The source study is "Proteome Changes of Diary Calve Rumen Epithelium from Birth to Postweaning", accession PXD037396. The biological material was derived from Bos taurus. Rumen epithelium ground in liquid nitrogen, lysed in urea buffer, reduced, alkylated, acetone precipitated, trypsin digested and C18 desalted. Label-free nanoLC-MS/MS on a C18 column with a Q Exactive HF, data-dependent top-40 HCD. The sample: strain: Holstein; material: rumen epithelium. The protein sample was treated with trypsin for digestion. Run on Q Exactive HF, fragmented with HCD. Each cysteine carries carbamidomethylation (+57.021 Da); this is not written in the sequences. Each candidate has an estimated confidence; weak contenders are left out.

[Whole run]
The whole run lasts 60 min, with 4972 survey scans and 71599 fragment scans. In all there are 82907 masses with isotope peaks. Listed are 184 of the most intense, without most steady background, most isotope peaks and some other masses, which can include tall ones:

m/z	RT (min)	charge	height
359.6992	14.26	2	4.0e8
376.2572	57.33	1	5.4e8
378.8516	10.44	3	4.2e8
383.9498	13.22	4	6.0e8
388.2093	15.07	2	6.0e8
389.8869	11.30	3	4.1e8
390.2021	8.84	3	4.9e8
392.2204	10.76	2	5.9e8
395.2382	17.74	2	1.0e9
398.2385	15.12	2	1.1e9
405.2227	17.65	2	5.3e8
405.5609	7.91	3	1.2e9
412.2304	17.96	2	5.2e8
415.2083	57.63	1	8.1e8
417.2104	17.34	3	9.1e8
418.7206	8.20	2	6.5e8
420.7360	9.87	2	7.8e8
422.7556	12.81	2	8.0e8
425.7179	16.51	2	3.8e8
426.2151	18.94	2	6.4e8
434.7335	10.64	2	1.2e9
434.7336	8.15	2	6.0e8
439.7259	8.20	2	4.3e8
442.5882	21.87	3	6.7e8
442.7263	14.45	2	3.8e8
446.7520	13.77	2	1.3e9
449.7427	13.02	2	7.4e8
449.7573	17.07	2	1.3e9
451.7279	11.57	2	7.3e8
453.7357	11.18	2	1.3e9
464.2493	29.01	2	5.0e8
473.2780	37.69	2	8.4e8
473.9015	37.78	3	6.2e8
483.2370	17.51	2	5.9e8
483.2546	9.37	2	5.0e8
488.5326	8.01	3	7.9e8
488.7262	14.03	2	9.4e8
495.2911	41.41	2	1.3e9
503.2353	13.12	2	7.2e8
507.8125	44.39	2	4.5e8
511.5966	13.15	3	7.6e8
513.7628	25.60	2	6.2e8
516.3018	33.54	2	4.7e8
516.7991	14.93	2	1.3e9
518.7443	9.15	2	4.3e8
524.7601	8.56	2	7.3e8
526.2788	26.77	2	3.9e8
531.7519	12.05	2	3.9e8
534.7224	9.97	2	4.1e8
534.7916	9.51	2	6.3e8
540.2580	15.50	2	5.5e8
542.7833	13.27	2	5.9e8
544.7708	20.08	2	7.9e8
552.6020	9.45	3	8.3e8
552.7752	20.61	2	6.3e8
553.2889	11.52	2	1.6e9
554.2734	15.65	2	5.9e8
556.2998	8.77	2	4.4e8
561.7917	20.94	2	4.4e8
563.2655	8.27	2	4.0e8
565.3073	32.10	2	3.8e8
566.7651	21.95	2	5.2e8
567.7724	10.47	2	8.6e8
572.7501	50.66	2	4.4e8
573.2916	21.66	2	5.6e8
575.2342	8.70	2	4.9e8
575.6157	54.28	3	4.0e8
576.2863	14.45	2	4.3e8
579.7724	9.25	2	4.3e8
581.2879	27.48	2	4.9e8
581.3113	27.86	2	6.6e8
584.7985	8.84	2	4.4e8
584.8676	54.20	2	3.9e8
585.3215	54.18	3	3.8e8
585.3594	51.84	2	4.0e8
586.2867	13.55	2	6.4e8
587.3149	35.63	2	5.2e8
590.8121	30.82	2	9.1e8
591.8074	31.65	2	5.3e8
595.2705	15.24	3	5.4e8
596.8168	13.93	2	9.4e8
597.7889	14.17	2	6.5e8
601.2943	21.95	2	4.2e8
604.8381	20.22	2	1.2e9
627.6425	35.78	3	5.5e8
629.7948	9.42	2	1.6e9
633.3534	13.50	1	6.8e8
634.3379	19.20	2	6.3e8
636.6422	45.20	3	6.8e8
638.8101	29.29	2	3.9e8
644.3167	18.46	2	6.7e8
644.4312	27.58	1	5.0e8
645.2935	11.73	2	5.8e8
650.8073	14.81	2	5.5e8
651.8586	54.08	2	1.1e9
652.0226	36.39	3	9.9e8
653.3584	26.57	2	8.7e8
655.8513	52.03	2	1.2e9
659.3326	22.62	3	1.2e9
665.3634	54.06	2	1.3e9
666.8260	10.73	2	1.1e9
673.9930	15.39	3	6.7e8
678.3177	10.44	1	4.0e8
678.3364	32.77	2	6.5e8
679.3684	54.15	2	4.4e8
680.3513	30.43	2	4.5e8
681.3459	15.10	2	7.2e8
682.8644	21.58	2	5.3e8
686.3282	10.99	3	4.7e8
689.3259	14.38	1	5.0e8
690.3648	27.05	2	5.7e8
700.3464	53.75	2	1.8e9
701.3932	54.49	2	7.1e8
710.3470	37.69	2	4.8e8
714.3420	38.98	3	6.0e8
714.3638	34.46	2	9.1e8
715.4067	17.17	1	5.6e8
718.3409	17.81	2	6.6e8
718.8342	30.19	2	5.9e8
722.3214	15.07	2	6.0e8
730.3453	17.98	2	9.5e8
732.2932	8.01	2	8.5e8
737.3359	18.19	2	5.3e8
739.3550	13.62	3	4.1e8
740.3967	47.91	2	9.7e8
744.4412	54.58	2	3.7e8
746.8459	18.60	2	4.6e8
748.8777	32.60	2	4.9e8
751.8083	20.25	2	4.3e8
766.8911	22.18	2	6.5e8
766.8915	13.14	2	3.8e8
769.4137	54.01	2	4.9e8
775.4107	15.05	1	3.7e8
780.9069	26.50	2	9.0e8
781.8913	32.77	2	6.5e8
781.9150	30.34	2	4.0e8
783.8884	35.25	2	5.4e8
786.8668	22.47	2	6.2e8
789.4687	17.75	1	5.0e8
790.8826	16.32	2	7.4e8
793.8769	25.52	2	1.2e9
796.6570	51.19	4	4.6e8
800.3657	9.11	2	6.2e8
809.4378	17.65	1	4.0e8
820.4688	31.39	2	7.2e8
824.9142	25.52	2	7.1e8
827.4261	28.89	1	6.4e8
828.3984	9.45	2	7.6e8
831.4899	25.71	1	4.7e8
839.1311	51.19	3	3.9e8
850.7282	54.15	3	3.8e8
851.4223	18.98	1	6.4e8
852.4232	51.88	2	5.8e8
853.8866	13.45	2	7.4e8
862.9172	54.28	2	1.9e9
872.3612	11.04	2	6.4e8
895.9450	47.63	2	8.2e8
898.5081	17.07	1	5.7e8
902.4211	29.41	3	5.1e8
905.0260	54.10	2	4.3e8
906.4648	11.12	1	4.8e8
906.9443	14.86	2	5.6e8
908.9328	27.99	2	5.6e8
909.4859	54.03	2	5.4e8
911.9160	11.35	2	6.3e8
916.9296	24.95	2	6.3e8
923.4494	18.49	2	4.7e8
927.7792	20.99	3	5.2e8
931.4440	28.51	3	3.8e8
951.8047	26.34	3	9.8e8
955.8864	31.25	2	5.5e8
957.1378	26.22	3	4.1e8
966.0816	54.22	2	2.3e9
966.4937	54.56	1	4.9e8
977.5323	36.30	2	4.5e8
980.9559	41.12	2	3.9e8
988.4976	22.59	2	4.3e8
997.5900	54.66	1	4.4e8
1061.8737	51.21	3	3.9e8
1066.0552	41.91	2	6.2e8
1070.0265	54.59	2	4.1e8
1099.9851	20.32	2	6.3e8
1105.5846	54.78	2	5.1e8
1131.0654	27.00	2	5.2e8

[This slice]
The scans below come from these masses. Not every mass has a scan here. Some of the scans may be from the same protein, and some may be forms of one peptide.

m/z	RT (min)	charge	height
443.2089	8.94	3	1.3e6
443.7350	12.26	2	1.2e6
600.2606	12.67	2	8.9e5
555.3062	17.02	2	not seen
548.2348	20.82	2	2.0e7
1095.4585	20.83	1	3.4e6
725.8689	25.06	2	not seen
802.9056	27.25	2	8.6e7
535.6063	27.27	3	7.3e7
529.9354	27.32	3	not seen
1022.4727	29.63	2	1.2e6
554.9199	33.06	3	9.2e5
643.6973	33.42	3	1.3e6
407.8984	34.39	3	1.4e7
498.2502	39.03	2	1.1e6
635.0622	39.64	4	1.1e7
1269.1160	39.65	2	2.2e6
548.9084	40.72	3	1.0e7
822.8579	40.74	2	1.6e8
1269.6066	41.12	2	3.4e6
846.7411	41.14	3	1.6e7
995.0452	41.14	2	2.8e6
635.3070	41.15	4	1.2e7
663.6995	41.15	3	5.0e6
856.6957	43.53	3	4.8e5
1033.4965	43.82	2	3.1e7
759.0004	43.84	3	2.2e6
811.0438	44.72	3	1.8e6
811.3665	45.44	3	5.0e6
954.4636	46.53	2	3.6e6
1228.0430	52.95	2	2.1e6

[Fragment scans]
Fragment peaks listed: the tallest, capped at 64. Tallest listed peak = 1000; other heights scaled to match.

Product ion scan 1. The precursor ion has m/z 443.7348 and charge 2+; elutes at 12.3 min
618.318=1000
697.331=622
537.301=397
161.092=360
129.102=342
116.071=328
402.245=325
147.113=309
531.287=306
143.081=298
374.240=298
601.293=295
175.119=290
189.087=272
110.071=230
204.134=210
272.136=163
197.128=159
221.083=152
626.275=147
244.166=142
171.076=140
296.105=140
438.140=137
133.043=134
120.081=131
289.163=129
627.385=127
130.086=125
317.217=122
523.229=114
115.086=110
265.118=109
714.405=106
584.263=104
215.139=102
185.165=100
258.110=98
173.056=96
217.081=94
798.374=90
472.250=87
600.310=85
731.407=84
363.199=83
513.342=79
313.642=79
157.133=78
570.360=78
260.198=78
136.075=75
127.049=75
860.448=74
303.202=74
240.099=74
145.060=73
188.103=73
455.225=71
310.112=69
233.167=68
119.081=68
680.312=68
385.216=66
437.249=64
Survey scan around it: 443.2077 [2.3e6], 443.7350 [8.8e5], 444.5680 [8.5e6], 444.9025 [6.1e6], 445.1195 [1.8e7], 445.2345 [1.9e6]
Assignment: GDSGGPLVGK (confidence 90%)
From: Transmembrane protease serine (TMPRSS11A, E1BQ07)
Peak assignments: [(129.102, "y1-18"), (130.086, "y1-17"), (145.060, "a2"), (147.113, "y1"), (173.056, "b2"), (204.134, "y2"), (303.202, "y3"), (513.342, "y5"), (570.360, "y6"), (584.263, "b7"), (627.385, "y7"), (714.405, "y8")]

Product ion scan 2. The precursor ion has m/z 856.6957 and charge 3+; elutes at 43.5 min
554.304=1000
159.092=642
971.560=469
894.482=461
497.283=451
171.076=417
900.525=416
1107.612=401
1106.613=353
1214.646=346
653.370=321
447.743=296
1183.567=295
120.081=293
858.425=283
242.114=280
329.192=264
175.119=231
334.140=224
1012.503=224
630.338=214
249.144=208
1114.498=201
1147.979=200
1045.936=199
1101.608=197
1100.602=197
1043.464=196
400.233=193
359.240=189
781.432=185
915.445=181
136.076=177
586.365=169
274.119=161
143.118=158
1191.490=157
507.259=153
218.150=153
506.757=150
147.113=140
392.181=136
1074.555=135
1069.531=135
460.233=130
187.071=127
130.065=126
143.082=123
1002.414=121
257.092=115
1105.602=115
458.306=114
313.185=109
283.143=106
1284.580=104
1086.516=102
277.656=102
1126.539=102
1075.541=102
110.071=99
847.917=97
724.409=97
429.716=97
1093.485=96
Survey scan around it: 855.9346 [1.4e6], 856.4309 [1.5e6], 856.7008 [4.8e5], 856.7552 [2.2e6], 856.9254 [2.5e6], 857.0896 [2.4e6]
Assignment: WSGFSGGAIECETAENTEECIAK + a sodium ion in place of a proton (+21.982 Da) (site open) (confidence 40%); or something unlisted (confidence 60%)
From: Serotransferrin (TF, Q29443), if the peptide is right
Peak assignments: [(120.081, "F immonium"), (147.113, "y1"), (159.092, "W immonium"), (218.150, "y2"), (274.119, "b2"), (1002.414, "y18^2+"), (1045.936, "y19^2+"), (1093.485, "y9"), (1147.979, "y21^2+"), (1191.490, "y22^2+")]

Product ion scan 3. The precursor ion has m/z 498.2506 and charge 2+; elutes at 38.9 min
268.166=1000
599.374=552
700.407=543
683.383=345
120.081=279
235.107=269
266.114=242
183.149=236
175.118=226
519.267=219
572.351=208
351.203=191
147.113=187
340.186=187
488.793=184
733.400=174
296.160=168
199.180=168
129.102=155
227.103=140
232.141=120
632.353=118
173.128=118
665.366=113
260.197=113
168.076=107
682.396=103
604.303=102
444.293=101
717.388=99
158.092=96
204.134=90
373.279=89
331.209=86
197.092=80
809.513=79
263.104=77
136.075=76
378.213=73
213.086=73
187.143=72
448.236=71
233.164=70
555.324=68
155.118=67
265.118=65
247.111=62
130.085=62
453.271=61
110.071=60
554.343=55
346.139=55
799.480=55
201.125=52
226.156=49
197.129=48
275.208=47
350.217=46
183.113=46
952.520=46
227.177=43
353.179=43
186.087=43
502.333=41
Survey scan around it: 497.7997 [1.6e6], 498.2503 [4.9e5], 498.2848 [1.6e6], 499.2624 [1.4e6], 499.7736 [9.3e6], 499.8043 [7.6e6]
Assignment: DFTLAMAAR (confidence 99%)
From: Olfactomedin-like protein 3 (OLFML3, Q0VCP3)
Peak assignments: [(120.081, "F immonium"), (158.092, "y1-17"), (175.118, "y1"), (235.107, "a2"), (263.104, "b2"), (346.139, "b3-18"), (448.236, "y4"), (519.267, "y5"), (632.353, "y6"), (733.400, "y7")]

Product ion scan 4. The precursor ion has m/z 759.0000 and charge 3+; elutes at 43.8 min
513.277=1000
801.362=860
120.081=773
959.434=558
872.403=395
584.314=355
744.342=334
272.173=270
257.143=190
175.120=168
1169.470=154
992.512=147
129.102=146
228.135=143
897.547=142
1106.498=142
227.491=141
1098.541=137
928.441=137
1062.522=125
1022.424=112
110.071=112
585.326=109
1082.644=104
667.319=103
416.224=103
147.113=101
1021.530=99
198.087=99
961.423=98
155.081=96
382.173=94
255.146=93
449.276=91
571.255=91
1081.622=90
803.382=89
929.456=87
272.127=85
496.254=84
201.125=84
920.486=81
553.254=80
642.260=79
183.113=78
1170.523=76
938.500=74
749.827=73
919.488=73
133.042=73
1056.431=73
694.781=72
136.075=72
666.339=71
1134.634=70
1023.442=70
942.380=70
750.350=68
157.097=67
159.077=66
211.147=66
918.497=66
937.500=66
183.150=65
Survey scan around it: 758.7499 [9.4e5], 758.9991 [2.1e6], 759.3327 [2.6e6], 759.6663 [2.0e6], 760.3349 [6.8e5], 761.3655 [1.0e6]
Assignment: INN[+0.9840]CKFDEFFSAGCAPGSPR (confidence 60%); or something unlisted (confidence 40%)
From: Serotransferrin (TF, Q29443), if the peptide is right
Peak assignments: [(120.081, "F immonium"), (133.042, "C(cam) immonium"), (155.081, "int(PG)"), (159.077, "int(SA)"), (175.120, "y1"), (228.135, "b2"), (255.146, "y2-17"), (257.143, "y5^2+"), (272.173, "y2"), (382.173, "int(FFS)"), (416.224, "y4"), (496.254, "y5-17"), (513.277, "y5"), (584.314, "y6"), (744.342, "y7"), (801.362, "y8"), (872.403, "y9"), (959.434, "y10"), (1022.424, "b8"), (1106.498, "y11")]

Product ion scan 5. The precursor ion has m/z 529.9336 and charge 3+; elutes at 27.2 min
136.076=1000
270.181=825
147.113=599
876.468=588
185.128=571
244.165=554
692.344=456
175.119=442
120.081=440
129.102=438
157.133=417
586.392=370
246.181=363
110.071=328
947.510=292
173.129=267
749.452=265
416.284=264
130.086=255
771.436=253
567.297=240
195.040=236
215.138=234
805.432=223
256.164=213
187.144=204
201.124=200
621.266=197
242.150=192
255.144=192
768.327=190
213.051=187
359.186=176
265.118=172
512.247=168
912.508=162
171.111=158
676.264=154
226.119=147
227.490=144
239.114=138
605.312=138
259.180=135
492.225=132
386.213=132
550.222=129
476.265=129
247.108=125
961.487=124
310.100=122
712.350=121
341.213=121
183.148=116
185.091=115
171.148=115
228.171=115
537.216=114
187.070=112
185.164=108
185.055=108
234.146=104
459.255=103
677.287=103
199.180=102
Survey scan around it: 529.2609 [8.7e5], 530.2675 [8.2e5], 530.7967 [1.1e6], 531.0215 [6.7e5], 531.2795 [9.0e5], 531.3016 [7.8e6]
Assignment: DN[-17.0265]PQTHYYAVAVVK (confidence 70%); or something unlisted (confidence 30%)
From: Serotransferrin (TF, Q29443), if the peptide is right
Peak assignments: [(110.071, "H immonium"), (129.102, "y1-18"), (130.086, "y1-17"), (136.076, "Y immonium"), (147.113, "y1"), (173.129, "y3^2+"), (185.055, "a2"), (195.040, "b2-18"), (213.051, "b2"), (228.171, "y2-18"), (242.150, "int(AVA)"), (246.181, "y2"), (270.181, "int(VAV)"), (310.100, "b3"), (416.284, "y4"), (537.216, "b9^2+"), (567.297, "y10-17^2+"), (586.392, "y6"), (676.264, "b6"), (749.452, "y7"), (912.508, "y8")]

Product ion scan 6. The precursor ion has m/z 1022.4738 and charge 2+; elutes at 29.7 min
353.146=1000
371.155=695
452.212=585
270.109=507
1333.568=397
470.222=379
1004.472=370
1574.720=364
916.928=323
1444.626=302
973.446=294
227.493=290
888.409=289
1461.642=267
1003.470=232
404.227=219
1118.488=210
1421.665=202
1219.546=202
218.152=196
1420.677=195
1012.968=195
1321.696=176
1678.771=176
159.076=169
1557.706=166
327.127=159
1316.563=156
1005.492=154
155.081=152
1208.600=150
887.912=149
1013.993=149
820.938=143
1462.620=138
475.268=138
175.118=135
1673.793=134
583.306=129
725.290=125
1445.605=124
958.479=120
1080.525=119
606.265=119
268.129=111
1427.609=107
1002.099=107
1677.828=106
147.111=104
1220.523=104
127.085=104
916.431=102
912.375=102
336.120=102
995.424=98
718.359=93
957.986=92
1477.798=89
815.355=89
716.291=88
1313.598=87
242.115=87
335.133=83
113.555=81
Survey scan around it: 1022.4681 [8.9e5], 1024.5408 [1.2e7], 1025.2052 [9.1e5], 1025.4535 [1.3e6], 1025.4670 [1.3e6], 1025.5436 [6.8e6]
Assignment: [+26.0157]-DQTVIQNTDGNNNEAWAK (confidence 85%); or something unlisted (confidence 15%)
From: Serotransferrin (TF, Q29443)
Peak assignments: [(147.111, "y1"), (218.152, "y2"), (242.115, "a2"), (270.109, "b2"), (353.146, "b3-18"), (371.155, "b3"), (404.227, "y3"), (452.212, "b4-18"), (470.222, "b4"), (475.268, "y4"), (583.306, "b5"), (718.359, "y6"), (815.355, "y7-17"), (887.912, "y16^2+"), (888.409, "y16^2+ isotope"), (1003.470, "y9"), (1118.488, "y10"), (1219.546, "y11"), (1316.563, "y12-17"), (1333.568, "y12"), (1444.626, "y13-17"), (1461.642, "y13"), (1557.706, "y14-17"), (1574.720, "y14"), (1673.793, "y15")]

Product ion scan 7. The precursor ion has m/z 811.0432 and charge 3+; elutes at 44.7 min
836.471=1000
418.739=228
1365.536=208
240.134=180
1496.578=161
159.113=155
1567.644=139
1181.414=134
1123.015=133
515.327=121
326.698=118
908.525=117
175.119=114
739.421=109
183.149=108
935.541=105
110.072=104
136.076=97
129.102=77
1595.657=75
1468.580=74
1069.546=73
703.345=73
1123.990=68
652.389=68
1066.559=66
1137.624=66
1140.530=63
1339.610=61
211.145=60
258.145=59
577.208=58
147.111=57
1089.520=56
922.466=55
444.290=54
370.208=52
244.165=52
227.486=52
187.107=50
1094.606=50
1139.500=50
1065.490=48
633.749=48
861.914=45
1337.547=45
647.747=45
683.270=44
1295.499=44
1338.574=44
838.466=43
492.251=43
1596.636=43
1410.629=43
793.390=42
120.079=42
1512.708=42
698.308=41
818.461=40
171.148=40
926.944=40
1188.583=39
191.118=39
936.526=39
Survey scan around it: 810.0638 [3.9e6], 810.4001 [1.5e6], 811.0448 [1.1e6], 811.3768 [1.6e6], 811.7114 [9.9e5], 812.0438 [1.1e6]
Assignment: SVDNYQECYLAMVPSHAVVAR + a sodium ion in place of a proton (+21.982 Da) (site open) (confidence 90%)
From: a variant or close relative of Serotransferrin (TF, Q29443)
Peak assignments: [(110.072, "H immonium"), (136.076, "Y immonium"), (159.113, "a2"), (175.119, "y1"), (187.107, "b2"), (326.698, "y6^2+"), (418.739, "y8^2+"), (444.290, "y4"), (515.327, "y5"), (652.389, "y6"), (739.421, "y7"), (818.461, "y8-18"), (836.471, "y8"), (926.944, "y16^2+"), (935.541, "y9"), (1065.490, "y18^2+"), (1123.015, "y19^2+"), (1137.624, "y11"), (1181.414, "b9"), (1337.547, "a11"), (1365.536, "b11"), (1468.580, "a12"), (1496.578, "b12"), (1567.644, "a13"), (1595.657, "b13")]

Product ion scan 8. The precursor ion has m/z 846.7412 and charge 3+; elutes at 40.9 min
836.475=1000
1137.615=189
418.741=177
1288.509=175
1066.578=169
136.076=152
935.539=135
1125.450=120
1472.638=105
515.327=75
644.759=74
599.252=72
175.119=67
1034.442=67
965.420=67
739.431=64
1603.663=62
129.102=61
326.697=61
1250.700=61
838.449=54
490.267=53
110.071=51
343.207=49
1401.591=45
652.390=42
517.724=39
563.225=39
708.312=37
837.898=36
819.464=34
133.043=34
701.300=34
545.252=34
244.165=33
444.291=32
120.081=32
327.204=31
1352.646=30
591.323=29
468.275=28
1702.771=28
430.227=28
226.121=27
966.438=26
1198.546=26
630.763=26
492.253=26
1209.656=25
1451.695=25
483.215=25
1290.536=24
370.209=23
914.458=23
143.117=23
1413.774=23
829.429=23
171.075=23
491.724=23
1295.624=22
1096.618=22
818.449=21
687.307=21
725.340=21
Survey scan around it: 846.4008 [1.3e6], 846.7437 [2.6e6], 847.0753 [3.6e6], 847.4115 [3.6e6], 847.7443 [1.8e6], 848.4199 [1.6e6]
Assignment: KSVDDYQECYLAMVPSHAVVAR (confidence 99%)
From: Serotransferrin (TF, Q29443)
Peak assignments: [(110.071, "H immonium"), (133.043, "C(cam) immonium"), (136.076, "Y immonium"), (175.119, "y1"), (326.697, "y6^2+"), (370.209, "y7^2+"), (418.741, "y8^2+"), (430.227, "b4"), (444.291, "y4"), (468.275, "y9^2+"), (483.215, "b8^2+"), (492.253, "int(PSHAV)"), (515.327, "y5"), (545.252, "b5"), (563.225, "b9^2+"), (591.323, "int(PSHAVV)"), (644.759, "b10^2+"), (652.390, "y6"), (701.300, "b11^2+"), (708.312, "b6"), (739.431, "y7"), (818.449, "y8-18"), (836.475, "y8"), (935.539, "y9"), (965.420, "b8"), (1066.578, "y10"), (1125.450, "b9"), (1137.615, "y11"), (1250.700, "y12"), (1288.509, "b10"), (1401.591, "b11"), (1413.774, "y13"), (1472.638, "b12"), (1603.663, "b13"), (1702.771, "b14")]

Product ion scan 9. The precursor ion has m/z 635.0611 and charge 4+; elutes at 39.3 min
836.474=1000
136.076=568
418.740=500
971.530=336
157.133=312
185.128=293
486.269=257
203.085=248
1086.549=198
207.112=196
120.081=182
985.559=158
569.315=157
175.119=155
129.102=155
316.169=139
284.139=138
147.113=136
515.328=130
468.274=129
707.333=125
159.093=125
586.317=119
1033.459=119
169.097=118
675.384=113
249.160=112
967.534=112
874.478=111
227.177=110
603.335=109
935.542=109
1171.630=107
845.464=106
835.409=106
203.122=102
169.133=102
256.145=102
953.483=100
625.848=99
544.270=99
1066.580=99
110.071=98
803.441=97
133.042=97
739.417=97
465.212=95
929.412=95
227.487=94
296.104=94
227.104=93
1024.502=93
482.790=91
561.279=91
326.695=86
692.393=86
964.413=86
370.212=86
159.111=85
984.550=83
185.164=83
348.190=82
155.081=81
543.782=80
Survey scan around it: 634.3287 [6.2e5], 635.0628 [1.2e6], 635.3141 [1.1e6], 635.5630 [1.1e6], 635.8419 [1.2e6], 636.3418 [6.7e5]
Against scan 7, the neutral mass is about 106.11 Da heavier. The peaks in common include that scan's y1, y5, y6^2+, y7, y8, y8^2+ and y9.
Assignment: KSVDNYQECYLAMVPSHAVVAR (confidence 99%)
From: a variant or close relative of Serotransferrin (TF, Q29443)
Peak assignments: [(110.071, "H immonium"), (133.042, "C(cam) immonium"), (136.076, "Y immonium"), (175.119, "y1"), (316.169, "int(LAM)"), (326.695, "y6^2+"), (348.190, "int(YLA)"), (370.212, "y7^2+"), (418.740, "y8^2+"), (468.274, "y9^2+"), (515.328, "y5"), (544.270, "b5"), (569.315, "y11^2+"), (625.848, "y12^2+"), (707.333, "b6"), (739.417, "y7"), (836.474, "y8"), (935.542, "y9"), (1066.580, "y10")]

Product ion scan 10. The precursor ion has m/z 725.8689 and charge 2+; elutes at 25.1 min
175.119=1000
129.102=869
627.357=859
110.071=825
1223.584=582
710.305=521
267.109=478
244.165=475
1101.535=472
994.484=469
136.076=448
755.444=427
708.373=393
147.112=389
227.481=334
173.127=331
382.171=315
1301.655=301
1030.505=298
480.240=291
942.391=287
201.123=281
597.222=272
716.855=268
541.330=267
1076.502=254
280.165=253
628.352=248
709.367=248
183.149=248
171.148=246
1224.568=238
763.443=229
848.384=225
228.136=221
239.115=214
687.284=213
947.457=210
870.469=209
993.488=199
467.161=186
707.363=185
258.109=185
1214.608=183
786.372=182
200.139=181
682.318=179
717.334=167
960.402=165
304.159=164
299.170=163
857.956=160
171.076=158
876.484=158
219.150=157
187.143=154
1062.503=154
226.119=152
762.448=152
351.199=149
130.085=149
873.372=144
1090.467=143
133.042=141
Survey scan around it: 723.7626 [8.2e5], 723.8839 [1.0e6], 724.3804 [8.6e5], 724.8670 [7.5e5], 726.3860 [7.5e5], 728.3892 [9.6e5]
Assignment: KVFEVNACNLEK (confidence 90%)
From: Leucine--tRNA ligase, cytoplasmic (LARS1, A0A3S5ZPT9)
Peak assignments: [(129.102, "y1-18"), (130.085, "y1-17"), (133.042, "C(cam) immonium"), (147.112, "y1"), (848.384, "y7"), (947.457, "y8"), (1062.503, "b9"), (1076.502, "y9"), (1223.584, "y10")]
Likely interfering peptide: HESENLYSIACDKPQQVR (3+, m/z 725.35): y1 175.119, b2 267.109, b5 597.222, y5 627.357, b6 710.305, b7 873.372, b8 960.402, y8 1030.505, y11 1301.655

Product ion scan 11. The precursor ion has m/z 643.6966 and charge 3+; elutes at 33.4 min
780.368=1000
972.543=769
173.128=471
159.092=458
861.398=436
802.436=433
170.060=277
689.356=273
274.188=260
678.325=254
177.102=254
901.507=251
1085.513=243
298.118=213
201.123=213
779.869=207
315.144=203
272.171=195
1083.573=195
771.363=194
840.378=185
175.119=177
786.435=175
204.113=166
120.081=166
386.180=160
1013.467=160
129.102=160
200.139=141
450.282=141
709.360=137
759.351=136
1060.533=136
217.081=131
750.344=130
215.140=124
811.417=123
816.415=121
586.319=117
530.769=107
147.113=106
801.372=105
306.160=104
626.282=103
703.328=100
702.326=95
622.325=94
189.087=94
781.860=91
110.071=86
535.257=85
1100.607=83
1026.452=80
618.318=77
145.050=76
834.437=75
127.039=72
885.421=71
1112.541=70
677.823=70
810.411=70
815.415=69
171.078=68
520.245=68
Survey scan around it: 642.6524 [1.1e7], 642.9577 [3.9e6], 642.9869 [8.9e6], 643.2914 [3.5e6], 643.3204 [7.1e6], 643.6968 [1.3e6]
Assignment: ELGTHKPLPGITVGDIGPK (confidence 60%); or something unlisted (confidence 40%)
From: Peroxisomal acyl-coenzyme A oxidase 1 (ACOX1, Q3SZP5), if the peptide is right
Peak assignments: [(110.071, "H immonium"), (129.102, "y1-18"), (147.113, "y1"), (215.140, "a2"), (520.245, "b5-18"), (586.319, "y6"), (786.435, "y8")]
Likely interfering peptide: WQAVLAQTDVR (2+, m/z 643.84): y1 175.119, y2 274.188, b2 315.144, b3 386.180, y5 618.318, y6 689.356, y7 802.436, y8 901.507, y9 972.543, y10 1100.607

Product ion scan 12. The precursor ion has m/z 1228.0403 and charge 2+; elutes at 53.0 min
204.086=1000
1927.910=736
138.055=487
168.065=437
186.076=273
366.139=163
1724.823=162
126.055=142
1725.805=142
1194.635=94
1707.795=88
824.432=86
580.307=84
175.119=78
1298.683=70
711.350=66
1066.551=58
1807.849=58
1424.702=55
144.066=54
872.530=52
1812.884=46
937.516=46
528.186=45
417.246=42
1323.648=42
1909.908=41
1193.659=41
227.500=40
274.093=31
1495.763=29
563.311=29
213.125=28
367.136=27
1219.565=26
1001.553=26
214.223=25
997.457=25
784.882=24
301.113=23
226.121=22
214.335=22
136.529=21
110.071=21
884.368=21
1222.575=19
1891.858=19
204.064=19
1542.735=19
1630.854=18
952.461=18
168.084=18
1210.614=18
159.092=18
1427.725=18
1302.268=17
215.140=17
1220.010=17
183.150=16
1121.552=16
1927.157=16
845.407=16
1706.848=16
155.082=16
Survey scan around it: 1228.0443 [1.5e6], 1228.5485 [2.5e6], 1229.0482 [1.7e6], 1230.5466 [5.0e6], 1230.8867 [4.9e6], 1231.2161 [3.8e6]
Assignment: DN[+730.2644]ATEQEILMYLER (confidence 90%)
From: Prosaposin (PSAP, P26779)
Peak assignments: [(138.055, "HexNAc fragment oxonium"), (144.066, "HexNAc fragment oxonium"), (168.065, "HexNAc-2H2O oxonium"), (175.119, "y1"), (186.076, "HexNAc-H2O oxonium"), (204.086, "HexNAc oxonium"), (301.113, "b3"), (366.139, "HexHexNAc oxonium"), (417.246, "y3"), (528.186, "Hex2HexNAc oxonium"), (580.307, "y4"), (711.350, "y5"), (824.432, "y6"), (884.368, "b8-17"), (937.516, "y7"), (997.457, "b9-17"), (1066.551, "y8"), (1194.635, "y9"), (1323.648, "y10"), (1424.702, "y11"), (1495.763, "y12"), (1724.823, "Y0"), (1927.910, "Y1")]

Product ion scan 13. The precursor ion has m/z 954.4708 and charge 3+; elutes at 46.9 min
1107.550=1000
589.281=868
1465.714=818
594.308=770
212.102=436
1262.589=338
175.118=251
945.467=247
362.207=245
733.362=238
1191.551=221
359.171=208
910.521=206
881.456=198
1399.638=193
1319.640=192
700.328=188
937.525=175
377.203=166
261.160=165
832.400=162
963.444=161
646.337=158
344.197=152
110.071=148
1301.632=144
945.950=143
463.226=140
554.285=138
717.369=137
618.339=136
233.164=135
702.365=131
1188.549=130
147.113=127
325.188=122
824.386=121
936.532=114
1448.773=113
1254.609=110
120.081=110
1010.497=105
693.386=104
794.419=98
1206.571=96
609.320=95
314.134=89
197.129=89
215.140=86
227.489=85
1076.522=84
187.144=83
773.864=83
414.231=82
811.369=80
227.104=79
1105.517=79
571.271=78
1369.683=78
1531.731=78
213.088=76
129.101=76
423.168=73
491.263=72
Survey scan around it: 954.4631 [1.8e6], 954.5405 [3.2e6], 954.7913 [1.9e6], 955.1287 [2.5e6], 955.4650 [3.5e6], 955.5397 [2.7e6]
Assignment: LTQAQTFDYSEIPNFPKSTVPGHAGR (confidence 90%)
From: a variant or close relative of Purine nucleoside phosphorylase (PNP, P55859)
Peak assignments: [(110.071, "H immonium"), (120.081, "F immonium"), (175.118, "y1"), (187.144, "a2"), (197.129, "b2-18"), (215.140, "b2"), (325.188, "b3-18"), (414.231, "b4"), (594.308, "y6"), (618.339, "y12-18^2+"), (693.386, "y7"), (794.419, "y8"), (881.456, "y9"), (1076.522, "b19-17^2+")]
Likely interfering peptide: LFTFHADICTLPDTEK (2+, m/z 954.46): y1 147.113, b2 261.160, b3 362.207, y3 377.203, y5 589.281, y6 702.365, b6 717.369, b7 832.400, y8 963.444, y10 1191.551, y11 1262.589, b11 1319.640, y12 1399.638

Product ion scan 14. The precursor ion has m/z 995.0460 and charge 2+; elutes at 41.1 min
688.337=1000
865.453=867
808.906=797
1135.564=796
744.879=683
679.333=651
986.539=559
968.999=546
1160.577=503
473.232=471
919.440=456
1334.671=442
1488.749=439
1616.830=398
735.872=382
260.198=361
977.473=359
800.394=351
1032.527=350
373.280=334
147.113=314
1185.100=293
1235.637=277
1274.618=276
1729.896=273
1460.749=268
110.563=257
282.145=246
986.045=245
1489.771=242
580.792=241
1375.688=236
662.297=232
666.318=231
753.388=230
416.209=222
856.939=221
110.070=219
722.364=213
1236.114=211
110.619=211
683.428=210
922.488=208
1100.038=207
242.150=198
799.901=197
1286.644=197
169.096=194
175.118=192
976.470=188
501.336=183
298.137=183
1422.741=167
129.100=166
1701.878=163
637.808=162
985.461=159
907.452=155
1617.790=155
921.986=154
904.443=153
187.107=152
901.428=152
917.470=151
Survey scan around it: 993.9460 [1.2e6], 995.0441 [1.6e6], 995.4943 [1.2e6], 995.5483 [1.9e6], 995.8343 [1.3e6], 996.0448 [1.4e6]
Assignment: RPPGGPGGGGELQNTLQLIK (confidence 90%)
From: Olfactomedin-like protein 3 (OLFML3, Q0VCP3)
Peak assignments: [(129.100, "y1-18"), (147.113, "y1"), (242.150, "int(LQ)"), (260.198, "y2"), (373.280, "y3"), (501.336, "y4"), (580.792, "b13^2+"), (637.808, "b14^2+"), (679.333, "b15-18^2+"), (688.337, "b15^2+"), (735.872, "b16-18^2+"), (744.879, "b16^2+"), (799.901, "b17-18^2+"), (800.394, "b17-17^2+"), (808.906, "b17^2+"), (856.939, "b18-17^2+"), (865.453, "b18^2+"), (901.428, "b11-18"), (919.440, "b11"), (921.986, "b19^2+"), (922.488, "b19^2+ isotope"), (986.045, "prec-18^2+"), (986.539, "prec-17^2+"), (1032.527, "b12"), (1160.577, "b13"), (1274.618, "b14"), (1375.688, "b15"), (1460.749, "a16"), (1488.749, "b16"), (1616.830, "b17"), (1729.896, "b18")]

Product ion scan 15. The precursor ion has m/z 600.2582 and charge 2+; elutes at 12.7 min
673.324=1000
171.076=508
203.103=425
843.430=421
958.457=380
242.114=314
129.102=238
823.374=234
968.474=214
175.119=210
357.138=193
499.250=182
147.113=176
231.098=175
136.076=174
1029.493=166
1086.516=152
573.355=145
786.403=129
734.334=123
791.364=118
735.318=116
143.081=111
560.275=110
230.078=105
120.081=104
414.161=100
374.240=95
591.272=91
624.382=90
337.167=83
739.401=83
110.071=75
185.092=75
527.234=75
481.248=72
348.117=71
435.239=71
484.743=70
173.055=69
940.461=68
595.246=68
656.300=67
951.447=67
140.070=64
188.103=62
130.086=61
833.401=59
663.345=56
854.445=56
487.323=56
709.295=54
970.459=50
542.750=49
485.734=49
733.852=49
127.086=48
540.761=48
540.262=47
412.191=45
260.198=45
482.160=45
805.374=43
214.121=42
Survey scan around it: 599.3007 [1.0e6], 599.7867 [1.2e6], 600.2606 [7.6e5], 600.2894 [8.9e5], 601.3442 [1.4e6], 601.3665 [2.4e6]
Assignment: DGGFCEVCKK (confidence 90%)
From: Prosaposin (PSAP, P26779)
Peak assignments: [(120.081, "F immonium"), (129.102, "y1-18"), (130.086, "y1-17"), (147.113, "y1"), (173.055, "b2"), (230.078, "b3"), (412.191, "y6^2+"), (435.239, "y3"), (485.734, "y7^2+"), (542.750, "y9^2+"), (663.345, "y5"), (805.374, "y6-18"), (823.374, "y6"), (970.459, "y7")]

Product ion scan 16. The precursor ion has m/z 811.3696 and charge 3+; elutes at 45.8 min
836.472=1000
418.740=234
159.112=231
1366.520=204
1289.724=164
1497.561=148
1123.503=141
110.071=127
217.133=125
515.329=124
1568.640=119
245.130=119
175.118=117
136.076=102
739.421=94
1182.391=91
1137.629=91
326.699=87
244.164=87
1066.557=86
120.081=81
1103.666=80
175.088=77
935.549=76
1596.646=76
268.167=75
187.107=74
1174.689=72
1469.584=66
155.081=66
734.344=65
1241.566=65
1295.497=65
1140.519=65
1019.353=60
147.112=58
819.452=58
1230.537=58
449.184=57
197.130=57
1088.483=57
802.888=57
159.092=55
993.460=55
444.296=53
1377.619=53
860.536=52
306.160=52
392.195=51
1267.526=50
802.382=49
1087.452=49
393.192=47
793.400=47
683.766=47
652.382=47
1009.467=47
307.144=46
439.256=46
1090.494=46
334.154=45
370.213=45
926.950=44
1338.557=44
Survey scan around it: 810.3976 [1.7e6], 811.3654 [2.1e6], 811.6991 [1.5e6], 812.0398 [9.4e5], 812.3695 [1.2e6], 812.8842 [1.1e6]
Compared with scan 8, this peptide measures about 106.11 Da lighter. Recurring here: scan 8's y6, y6^2+, y7, y7^2+, y8, y8^2+, y9 and y11. Shifted by that mass: that scan's b9 to 1019.353 (b8 here), b10 to 1182.391 (b9 here), b11 to 1295.497 (b10 here), b12 to 1366.520 (b11 here), b13 to 1497.561 (b12 here).
Assignment: SVDDYQECYLAMVPSHAVVAR with a sodium ion in place of a proton (+21.982 Da) (unlocalised) (confidence 90%)
From: Serotransferrin (TF, Q29443)
Peak assignments: [(110.071, "H immonium"), (136.076, "Y immonium"), (159.112, "a2"), (175.118, "y1"), (187.107, "b2"), (197.130, "int(VP)"), (326.699, "y6^2+"), (370.213, "y7^2+"), (418.740, "y8^2+"), (444.296, "y4"), (515.329, "y5"), (652.382, "y6"), (739.421, "y7"), (819.452, "y8-17"), (836.472, "y8"), (926.950, "y16^2+"), (935.549, "y9"), (1019.353, "b8"), (1123.503, "y19^2+"), (1137.629, "y11"), (1182.391, "b9"), (1295.497, "b10"), (1366.520, "b11"), (1497.561, "b12"), (1568.640, "a13"), (1596.646, "b13")]

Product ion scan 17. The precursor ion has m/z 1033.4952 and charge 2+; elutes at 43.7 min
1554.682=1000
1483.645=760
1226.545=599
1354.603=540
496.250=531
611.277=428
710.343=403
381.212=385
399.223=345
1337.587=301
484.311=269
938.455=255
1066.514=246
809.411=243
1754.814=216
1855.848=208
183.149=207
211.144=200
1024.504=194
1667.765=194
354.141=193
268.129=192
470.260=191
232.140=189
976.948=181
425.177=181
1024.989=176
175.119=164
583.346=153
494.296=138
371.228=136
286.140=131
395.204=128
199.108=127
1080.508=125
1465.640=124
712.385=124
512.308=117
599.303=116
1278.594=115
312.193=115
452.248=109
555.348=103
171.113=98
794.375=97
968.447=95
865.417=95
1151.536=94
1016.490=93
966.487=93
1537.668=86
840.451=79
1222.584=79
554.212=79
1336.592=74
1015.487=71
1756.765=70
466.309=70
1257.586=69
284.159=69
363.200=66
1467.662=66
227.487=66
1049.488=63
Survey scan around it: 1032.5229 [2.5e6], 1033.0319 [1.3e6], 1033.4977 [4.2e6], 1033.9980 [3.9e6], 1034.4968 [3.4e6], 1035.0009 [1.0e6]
Assignment: LPTSLAEQCQEVVDTYGR (confidence 99%)
From: a variant or close relative of Prosaposin (PSAP, P26779)
Peak assignments: [(171.113, "int(PT-28)"), (175.119, "y1"), (183.149, "a2"), (199.108, "int(PT)"), (211.144, "b2"), (232.140, "y2"), (268.129, "int(PTS-18)"), (286.140, "int(PTS)"), (312.193, "b3"), (371.228, "a4"), (381.212, "b4-18"), (395.204, "y3"), (399.223, "b4"), (470.260, "int(PTSLA)"), (484.311, "a5"), (494.296, "b5-18"), (496.250, "y4"), (512.308, "b5"), (555.348, "a6"), (583.346, "b6"), (599.303, "int(PTSLAE)"), (611.277, "y5"), (710.343, "y6"), (712.385, "b7"), (809.411, "y7"), (840.451, "b8"), (938.455, "y8"), (968.447, "y17-17^2+"), (976.948, "y17^2+"), (1024.989, "prec-17^2+"), (1049.488, "y9-17"), (1066.514, "y9"), (1226.545, "y10"), (1257.586, "b11"), (1336.592, "y11-18"), (1337.587, "y11-17"), (1354.603, "y11"), (1465.640, "y12-18"), (1483.645, "y12"), (1537.668, "y13-17"), (1554.682, "y13"), (1667.765, "y14"), (1855.848, "y16")]

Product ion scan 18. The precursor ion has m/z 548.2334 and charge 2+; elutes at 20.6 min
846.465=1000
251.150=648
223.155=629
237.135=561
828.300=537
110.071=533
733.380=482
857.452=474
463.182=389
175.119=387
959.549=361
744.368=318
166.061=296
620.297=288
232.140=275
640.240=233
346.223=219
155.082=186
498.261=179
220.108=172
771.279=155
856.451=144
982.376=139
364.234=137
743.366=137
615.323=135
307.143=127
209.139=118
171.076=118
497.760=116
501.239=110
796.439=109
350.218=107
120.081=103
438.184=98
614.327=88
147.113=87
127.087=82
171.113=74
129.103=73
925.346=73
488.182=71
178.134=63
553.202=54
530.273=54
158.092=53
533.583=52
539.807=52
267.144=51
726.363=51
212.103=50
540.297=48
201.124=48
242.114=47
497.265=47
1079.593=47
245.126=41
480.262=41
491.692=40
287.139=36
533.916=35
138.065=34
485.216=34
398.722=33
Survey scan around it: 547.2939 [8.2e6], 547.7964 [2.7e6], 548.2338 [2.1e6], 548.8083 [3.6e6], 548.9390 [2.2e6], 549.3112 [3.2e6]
Assignment: LGPGMSDMCK (confidence 99%)
From: Prosaposin (PSAP, P26779)
Peak assignments: [(129.103, "y1-18"), (147.113, "y1"), (171.113, "b2"), (307.143, "y2"), (438.184, "y3"), (463.182, "y8^2+"), (491.692, "y9^2+"), (553.202, "y4"), (640.240, "y5"), (771.279, "y6"), (828.300, "y7"), (925.346, "y8"), (982.376, "y9")]

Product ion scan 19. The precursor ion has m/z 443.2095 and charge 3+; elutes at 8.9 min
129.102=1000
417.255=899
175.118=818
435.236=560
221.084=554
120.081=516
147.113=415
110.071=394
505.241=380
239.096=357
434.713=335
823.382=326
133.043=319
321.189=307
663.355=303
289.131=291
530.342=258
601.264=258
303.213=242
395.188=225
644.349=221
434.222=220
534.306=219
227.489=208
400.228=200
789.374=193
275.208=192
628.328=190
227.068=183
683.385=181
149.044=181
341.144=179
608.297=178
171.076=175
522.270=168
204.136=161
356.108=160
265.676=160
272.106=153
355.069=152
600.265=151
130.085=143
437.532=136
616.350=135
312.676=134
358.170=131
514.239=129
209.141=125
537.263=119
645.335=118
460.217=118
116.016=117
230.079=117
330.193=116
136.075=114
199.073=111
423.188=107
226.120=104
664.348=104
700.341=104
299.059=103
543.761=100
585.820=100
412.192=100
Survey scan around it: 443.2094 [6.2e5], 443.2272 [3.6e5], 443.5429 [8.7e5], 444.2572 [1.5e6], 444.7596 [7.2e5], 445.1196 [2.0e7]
Compared with scan 15, the neutral mass is about 128.10 Da heavier. The peaks in common include scan 15's y1, y3, y5, y6 and y6^2+.
Assignment: KDGGFCEVCKK (confidence 99%)
From: Prosaposin (PSAP, P26779)
Peak assignments: [(120.081, "F immonium"), (129.102, "y1-18"), (130.085, "y1-17"), (133.043, "C(cam) immonium"), (147.113, "y1"), (171.076, "b4-17^2+"), (226.120, "b2-18"), (230.079, "int(DGG)"), (275.208, "y2"), (341.144, "b4-17"), (358.170, "b4"), (412.192, "y6^2+"), (435.236, "y3"), (437.532, "prec-17^3+"), (505.241, "b5"), (514.239, "y8^2+"), (534.306, "y4"), (600.265, "y10^2+"), (645.335, "y5-18"), (663.355, "y5"), (823.382, "y6")]

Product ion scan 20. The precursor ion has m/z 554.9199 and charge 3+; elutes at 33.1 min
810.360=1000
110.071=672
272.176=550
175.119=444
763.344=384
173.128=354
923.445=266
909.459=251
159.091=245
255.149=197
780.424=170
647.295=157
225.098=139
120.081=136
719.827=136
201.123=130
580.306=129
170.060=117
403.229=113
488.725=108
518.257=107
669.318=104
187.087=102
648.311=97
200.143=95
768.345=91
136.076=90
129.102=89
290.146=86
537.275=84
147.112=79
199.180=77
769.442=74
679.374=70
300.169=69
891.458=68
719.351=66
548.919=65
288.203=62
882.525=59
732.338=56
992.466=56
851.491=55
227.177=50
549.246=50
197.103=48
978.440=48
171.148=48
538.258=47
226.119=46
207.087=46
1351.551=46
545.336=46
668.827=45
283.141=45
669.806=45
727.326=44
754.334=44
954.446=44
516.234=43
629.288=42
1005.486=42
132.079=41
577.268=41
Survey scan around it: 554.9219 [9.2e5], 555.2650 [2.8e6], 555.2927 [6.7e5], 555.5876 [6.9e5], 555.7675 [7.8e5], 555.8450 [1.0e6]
Assignment: HSTVFDNLPNPEDR with a sodium ion in place of a proton (+21.982 Da) (unlocalised) (confidence 90%)
From: Serotransferrin (TF, Q29443)
Peak assignments: [(110.071, "H immonium"), (120.081, "F immonium"), (175.119, "y1"), (197.103, "a2"), (207.087, "b2-18"), (225.098, "b2"), (290.146, "y2"), (516.234, "y4"), (548.919, "prec-18^3+"), (549.246, "prec-17^3+"), (669.318, "y11^2+"), (719.827, "y12^2+"), (727.326, "y6"), (754.334, "y13-18^2+"), (763.344, "y13^2+"), (954.446, "y8")]

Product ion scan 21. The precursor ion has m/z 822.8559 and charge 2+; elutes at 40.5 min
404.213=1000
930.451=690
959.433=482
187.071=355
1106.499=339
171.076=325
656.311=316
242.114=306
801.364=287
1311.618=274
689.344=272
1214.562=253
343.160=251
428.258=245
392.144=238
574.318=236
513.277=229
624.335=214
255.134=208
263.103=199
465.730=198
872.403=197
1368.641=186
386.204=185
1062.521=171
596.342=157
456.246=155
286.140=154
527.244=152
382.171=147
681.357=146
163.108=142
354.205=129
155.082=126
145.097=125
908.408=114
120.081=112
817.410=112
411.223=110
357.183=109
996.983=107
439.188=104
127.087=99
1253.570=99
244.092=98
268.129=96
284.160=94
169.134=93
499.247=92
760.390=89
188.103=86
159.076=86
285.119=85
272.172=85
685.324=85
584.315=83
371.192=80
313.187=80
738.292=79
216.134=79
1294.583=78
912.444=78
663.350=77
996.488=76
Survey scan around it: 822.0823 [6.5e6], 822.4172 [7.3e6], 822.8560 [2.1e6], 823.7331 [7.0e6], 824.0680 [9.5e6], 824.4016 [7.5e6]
Assignment: FDEFFSAGCAPGSPR (confidence 99%)
From: Serotransferrin (TF, Q29443)
Peak assignments: [(120.081, "F immonium"), (263.103, "b2"), (272.172, "y2"), (392.144, "b3"), (513.277, "y5"), (584.315, "y6"), (801.364, "y8"), (872.403, "y9"), (959.433, "y10"), (1106.499, "y11"), (1253.570, "y12")]

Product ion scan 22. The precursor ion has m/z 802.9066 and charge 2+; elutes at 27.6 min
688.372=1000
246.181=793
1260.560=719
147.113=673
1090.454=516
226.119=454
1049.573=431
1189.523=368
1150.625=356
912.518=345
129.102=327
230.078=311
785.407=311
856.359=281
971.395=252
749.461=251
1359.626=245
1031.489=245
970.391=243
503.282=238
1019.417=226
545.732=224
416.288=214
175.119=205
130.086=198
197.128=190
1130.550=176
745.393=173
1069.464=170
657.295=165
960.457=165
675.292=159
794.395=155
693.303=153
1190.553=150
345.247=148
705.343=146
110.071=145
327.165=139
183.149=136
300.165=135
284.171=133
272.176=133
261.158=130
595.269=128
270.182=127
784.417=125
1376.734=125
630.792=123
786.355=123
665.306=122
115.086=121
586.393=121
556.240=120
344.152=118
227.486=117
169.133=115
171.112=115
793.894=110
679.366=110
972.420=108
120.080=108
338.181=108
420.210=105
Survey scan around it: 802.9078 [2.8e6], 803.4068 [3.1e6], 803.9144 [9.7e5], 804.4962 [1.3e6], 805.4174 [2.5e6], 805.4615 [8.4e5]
Assignment: DNPQTHYYAVAVVK (confidence 99%)
From: Serotransferrin (TF, Q29443)
Peak assignments: [(110.071, "H immonium"), (129.102, "y1-18"), (130.086, "y1-17"), (147.113, "y1"), (171.112, "int(AV)"), (226.119, "int(PQ)"), (230.078, "b2"), (246.181, "y2"), (270.182, "int(VAV)"), (327.165, "int(PQT)"), (345.247, "y3"), (416.288, "y4"), (545.732, "b9^2+"), (556.240, "b5"), (586.393, "y6"), (595.269, "b10^2+"), (630.792, "b11^2+"), (675.292, "b6-18"), (679.366, "y12-18^2+"), (688.372, "y12^2+"), (693.303, "b6"), (745.393, "y13^2+"), (749.461, "y7"), (793.894, "prec-18^2+"), (794.395, "prec-17^2+"), (856.359, "b7"), (912.518, "y8"), (1019.417, "b8"), (1049.573, "y9"), (1090.454, "b9"), (1150.625, "y10"), (1189.523, "b10"), (1260.560, "b11"), (1359.626, "b12")]

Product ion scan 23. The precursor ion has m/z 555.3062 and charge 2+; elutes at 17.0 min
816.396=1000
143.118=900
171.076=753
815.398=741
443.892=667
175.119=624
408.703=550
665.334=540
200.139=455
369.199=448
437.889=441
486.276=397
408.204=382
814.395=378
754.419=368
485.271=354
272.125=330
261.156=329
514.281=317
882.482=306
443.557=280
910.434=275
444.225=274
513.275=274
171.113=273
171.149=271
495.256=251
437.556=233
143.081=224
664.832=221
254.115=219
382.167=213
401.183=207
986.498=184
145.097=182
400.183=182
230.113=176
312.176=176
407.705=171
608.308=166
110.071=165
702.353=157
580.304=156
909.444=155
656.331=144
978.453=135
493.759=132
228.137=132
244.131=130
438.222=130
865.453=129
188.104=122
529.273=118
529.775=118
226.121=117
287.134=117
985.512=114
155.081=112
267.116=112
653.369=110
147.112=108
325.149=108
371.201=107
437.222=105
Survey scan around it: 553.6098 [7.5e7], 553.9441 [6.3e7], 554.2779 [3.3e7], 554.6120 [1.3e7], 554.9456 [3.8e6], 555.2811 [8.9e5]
Assignment: NLQTEVIHR (confidence 99%)
From: Peroxisomal acyl-coenzyme A oxidase 1 (ACOX1, Q3SZP5)
Peak assignments: [(110.071, "H immonium"), (175.119, "y1"), (200.139, "a2"), (228.137, "b2"), (312.176, "y2"), (369.199, "y6-17^2+"), (653.369, "y5"), (754.419, "y6"), (865.453, "y7-17"), (882.482, "y7")]

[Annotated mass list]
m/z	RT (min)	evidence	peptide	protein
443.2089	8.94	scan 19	KDGGFCEVCKK	PSAP
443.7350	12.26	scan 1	GDSGGPLVGK	TMPRSS11A
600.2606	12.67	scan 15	DGGFCEVCKK	PSAP
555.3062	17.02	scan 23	NLQTEVIHR	ACOX1
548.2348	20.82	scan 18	LGPGMSDMCK	PSAP
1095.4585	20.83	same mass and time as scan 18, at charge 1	LGPGMSDMCK	PSAP
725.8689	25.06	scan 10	KVFEVNACNLEK	LARS1
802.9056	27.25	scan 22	DNPQTHYYAVAVVK	TF
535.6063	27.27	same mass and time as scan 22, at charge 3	DNPQTHYYAVAVVK	TF
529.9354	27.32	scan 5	DN[-17.0265]PQTHYYAVAVVK (uncertain)	TF, if the peptide is right
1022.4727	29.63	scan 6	[+26.0157]-DQTVIQNTDGNNNEAWAK	TF
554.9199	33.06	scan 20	HSTVFDNLPNPEDR plus a sodium ion in place of a proton (+21.982 Da), site not determined	TF
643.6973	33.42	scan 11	ELGTHKPLPGITVGDIGPK (uncertain)	ACOX1, if the peptide is right
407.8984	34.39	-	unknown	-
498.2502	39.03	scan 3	DFTLAMAAR	OLFML3
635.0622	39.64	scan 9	KSVDNYQECYLAMVPSHAVVAR	a variant or close relative of TF
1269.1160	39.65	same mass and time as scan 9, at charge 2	KSVDNYQECYLAMVPSHAVVAR	a variant or close relative of TF
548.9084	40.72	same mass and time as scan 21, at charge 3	FDEFFSAGCAPGSPR	TF
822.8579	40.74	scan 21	FDEFFSAGCAPGSPR	TF
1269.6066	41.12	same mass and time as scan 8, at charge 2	KSVDDYQECYLAMVPSHAVVAR	TF
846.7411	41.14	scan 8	KSVDDYQECYLAMVPSHAVVAR	TF
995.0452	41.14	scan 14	RPPGGPGGGGELQNTLQLIK	OLFML3
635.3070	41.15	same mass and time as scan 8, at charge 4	KSVDDYQECYLAMVPSHAVVAR	TF
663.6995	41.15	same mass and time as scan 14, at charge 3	RPPGGPGGGGELQNTLQLIK	OLFML3
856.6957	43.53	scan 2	WSGFSGGAIECETAENTEECIAK and a sodium ion in place of a proton (+21.982 Da), position not fixed by the fragments (only a guess)	TF, if the peptide is right
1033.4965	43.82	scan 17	LPTSLAEQCQEVVDTYGR	a variant or close relative of PSAP
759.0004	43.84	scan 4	INN[+0.9840]CKFDEFFSAGCAPGSPR (uncertain)	TF, if the peptide is right
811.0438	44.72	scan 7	SVDNYQECYLAMVPSHAVVAR plus a sodium ion in place of a proton (+21.982 Da), site not determined	a variant or close relative of TF
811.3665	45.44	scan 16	SVDDYQECYLAMVPSHAVVAR, carrying a sodium ion in place of a proton (+21.982 Da) at an undetermined site	TF
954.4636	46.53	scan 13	LTQAQTFDYSEIPNFPKSTVPGHAGR	a variant or close relative of PNP
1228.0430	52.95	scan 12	DN[+730.2644]ATEQEILMYLER	PSAP

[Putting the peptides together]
- Scans 3 and 14: 2 peptides of Olfactomedin-like protein 3 (OLFML3, Q0VCP3). These scans cover residues 188-196 and 224-243 of its 406 residues.
- Scans 6, 7, 8, 9, 16, 20, 21 and 22: 8 peptides of Serotransferrin (TF, Q29443) or of its close relatives. Scans 2, 4 and 5 may belong here too.
- Scans 12, 15, 17, 18 and 19: 5 peptides of Prosaposin (PSAP, P26779) or of its close relatives.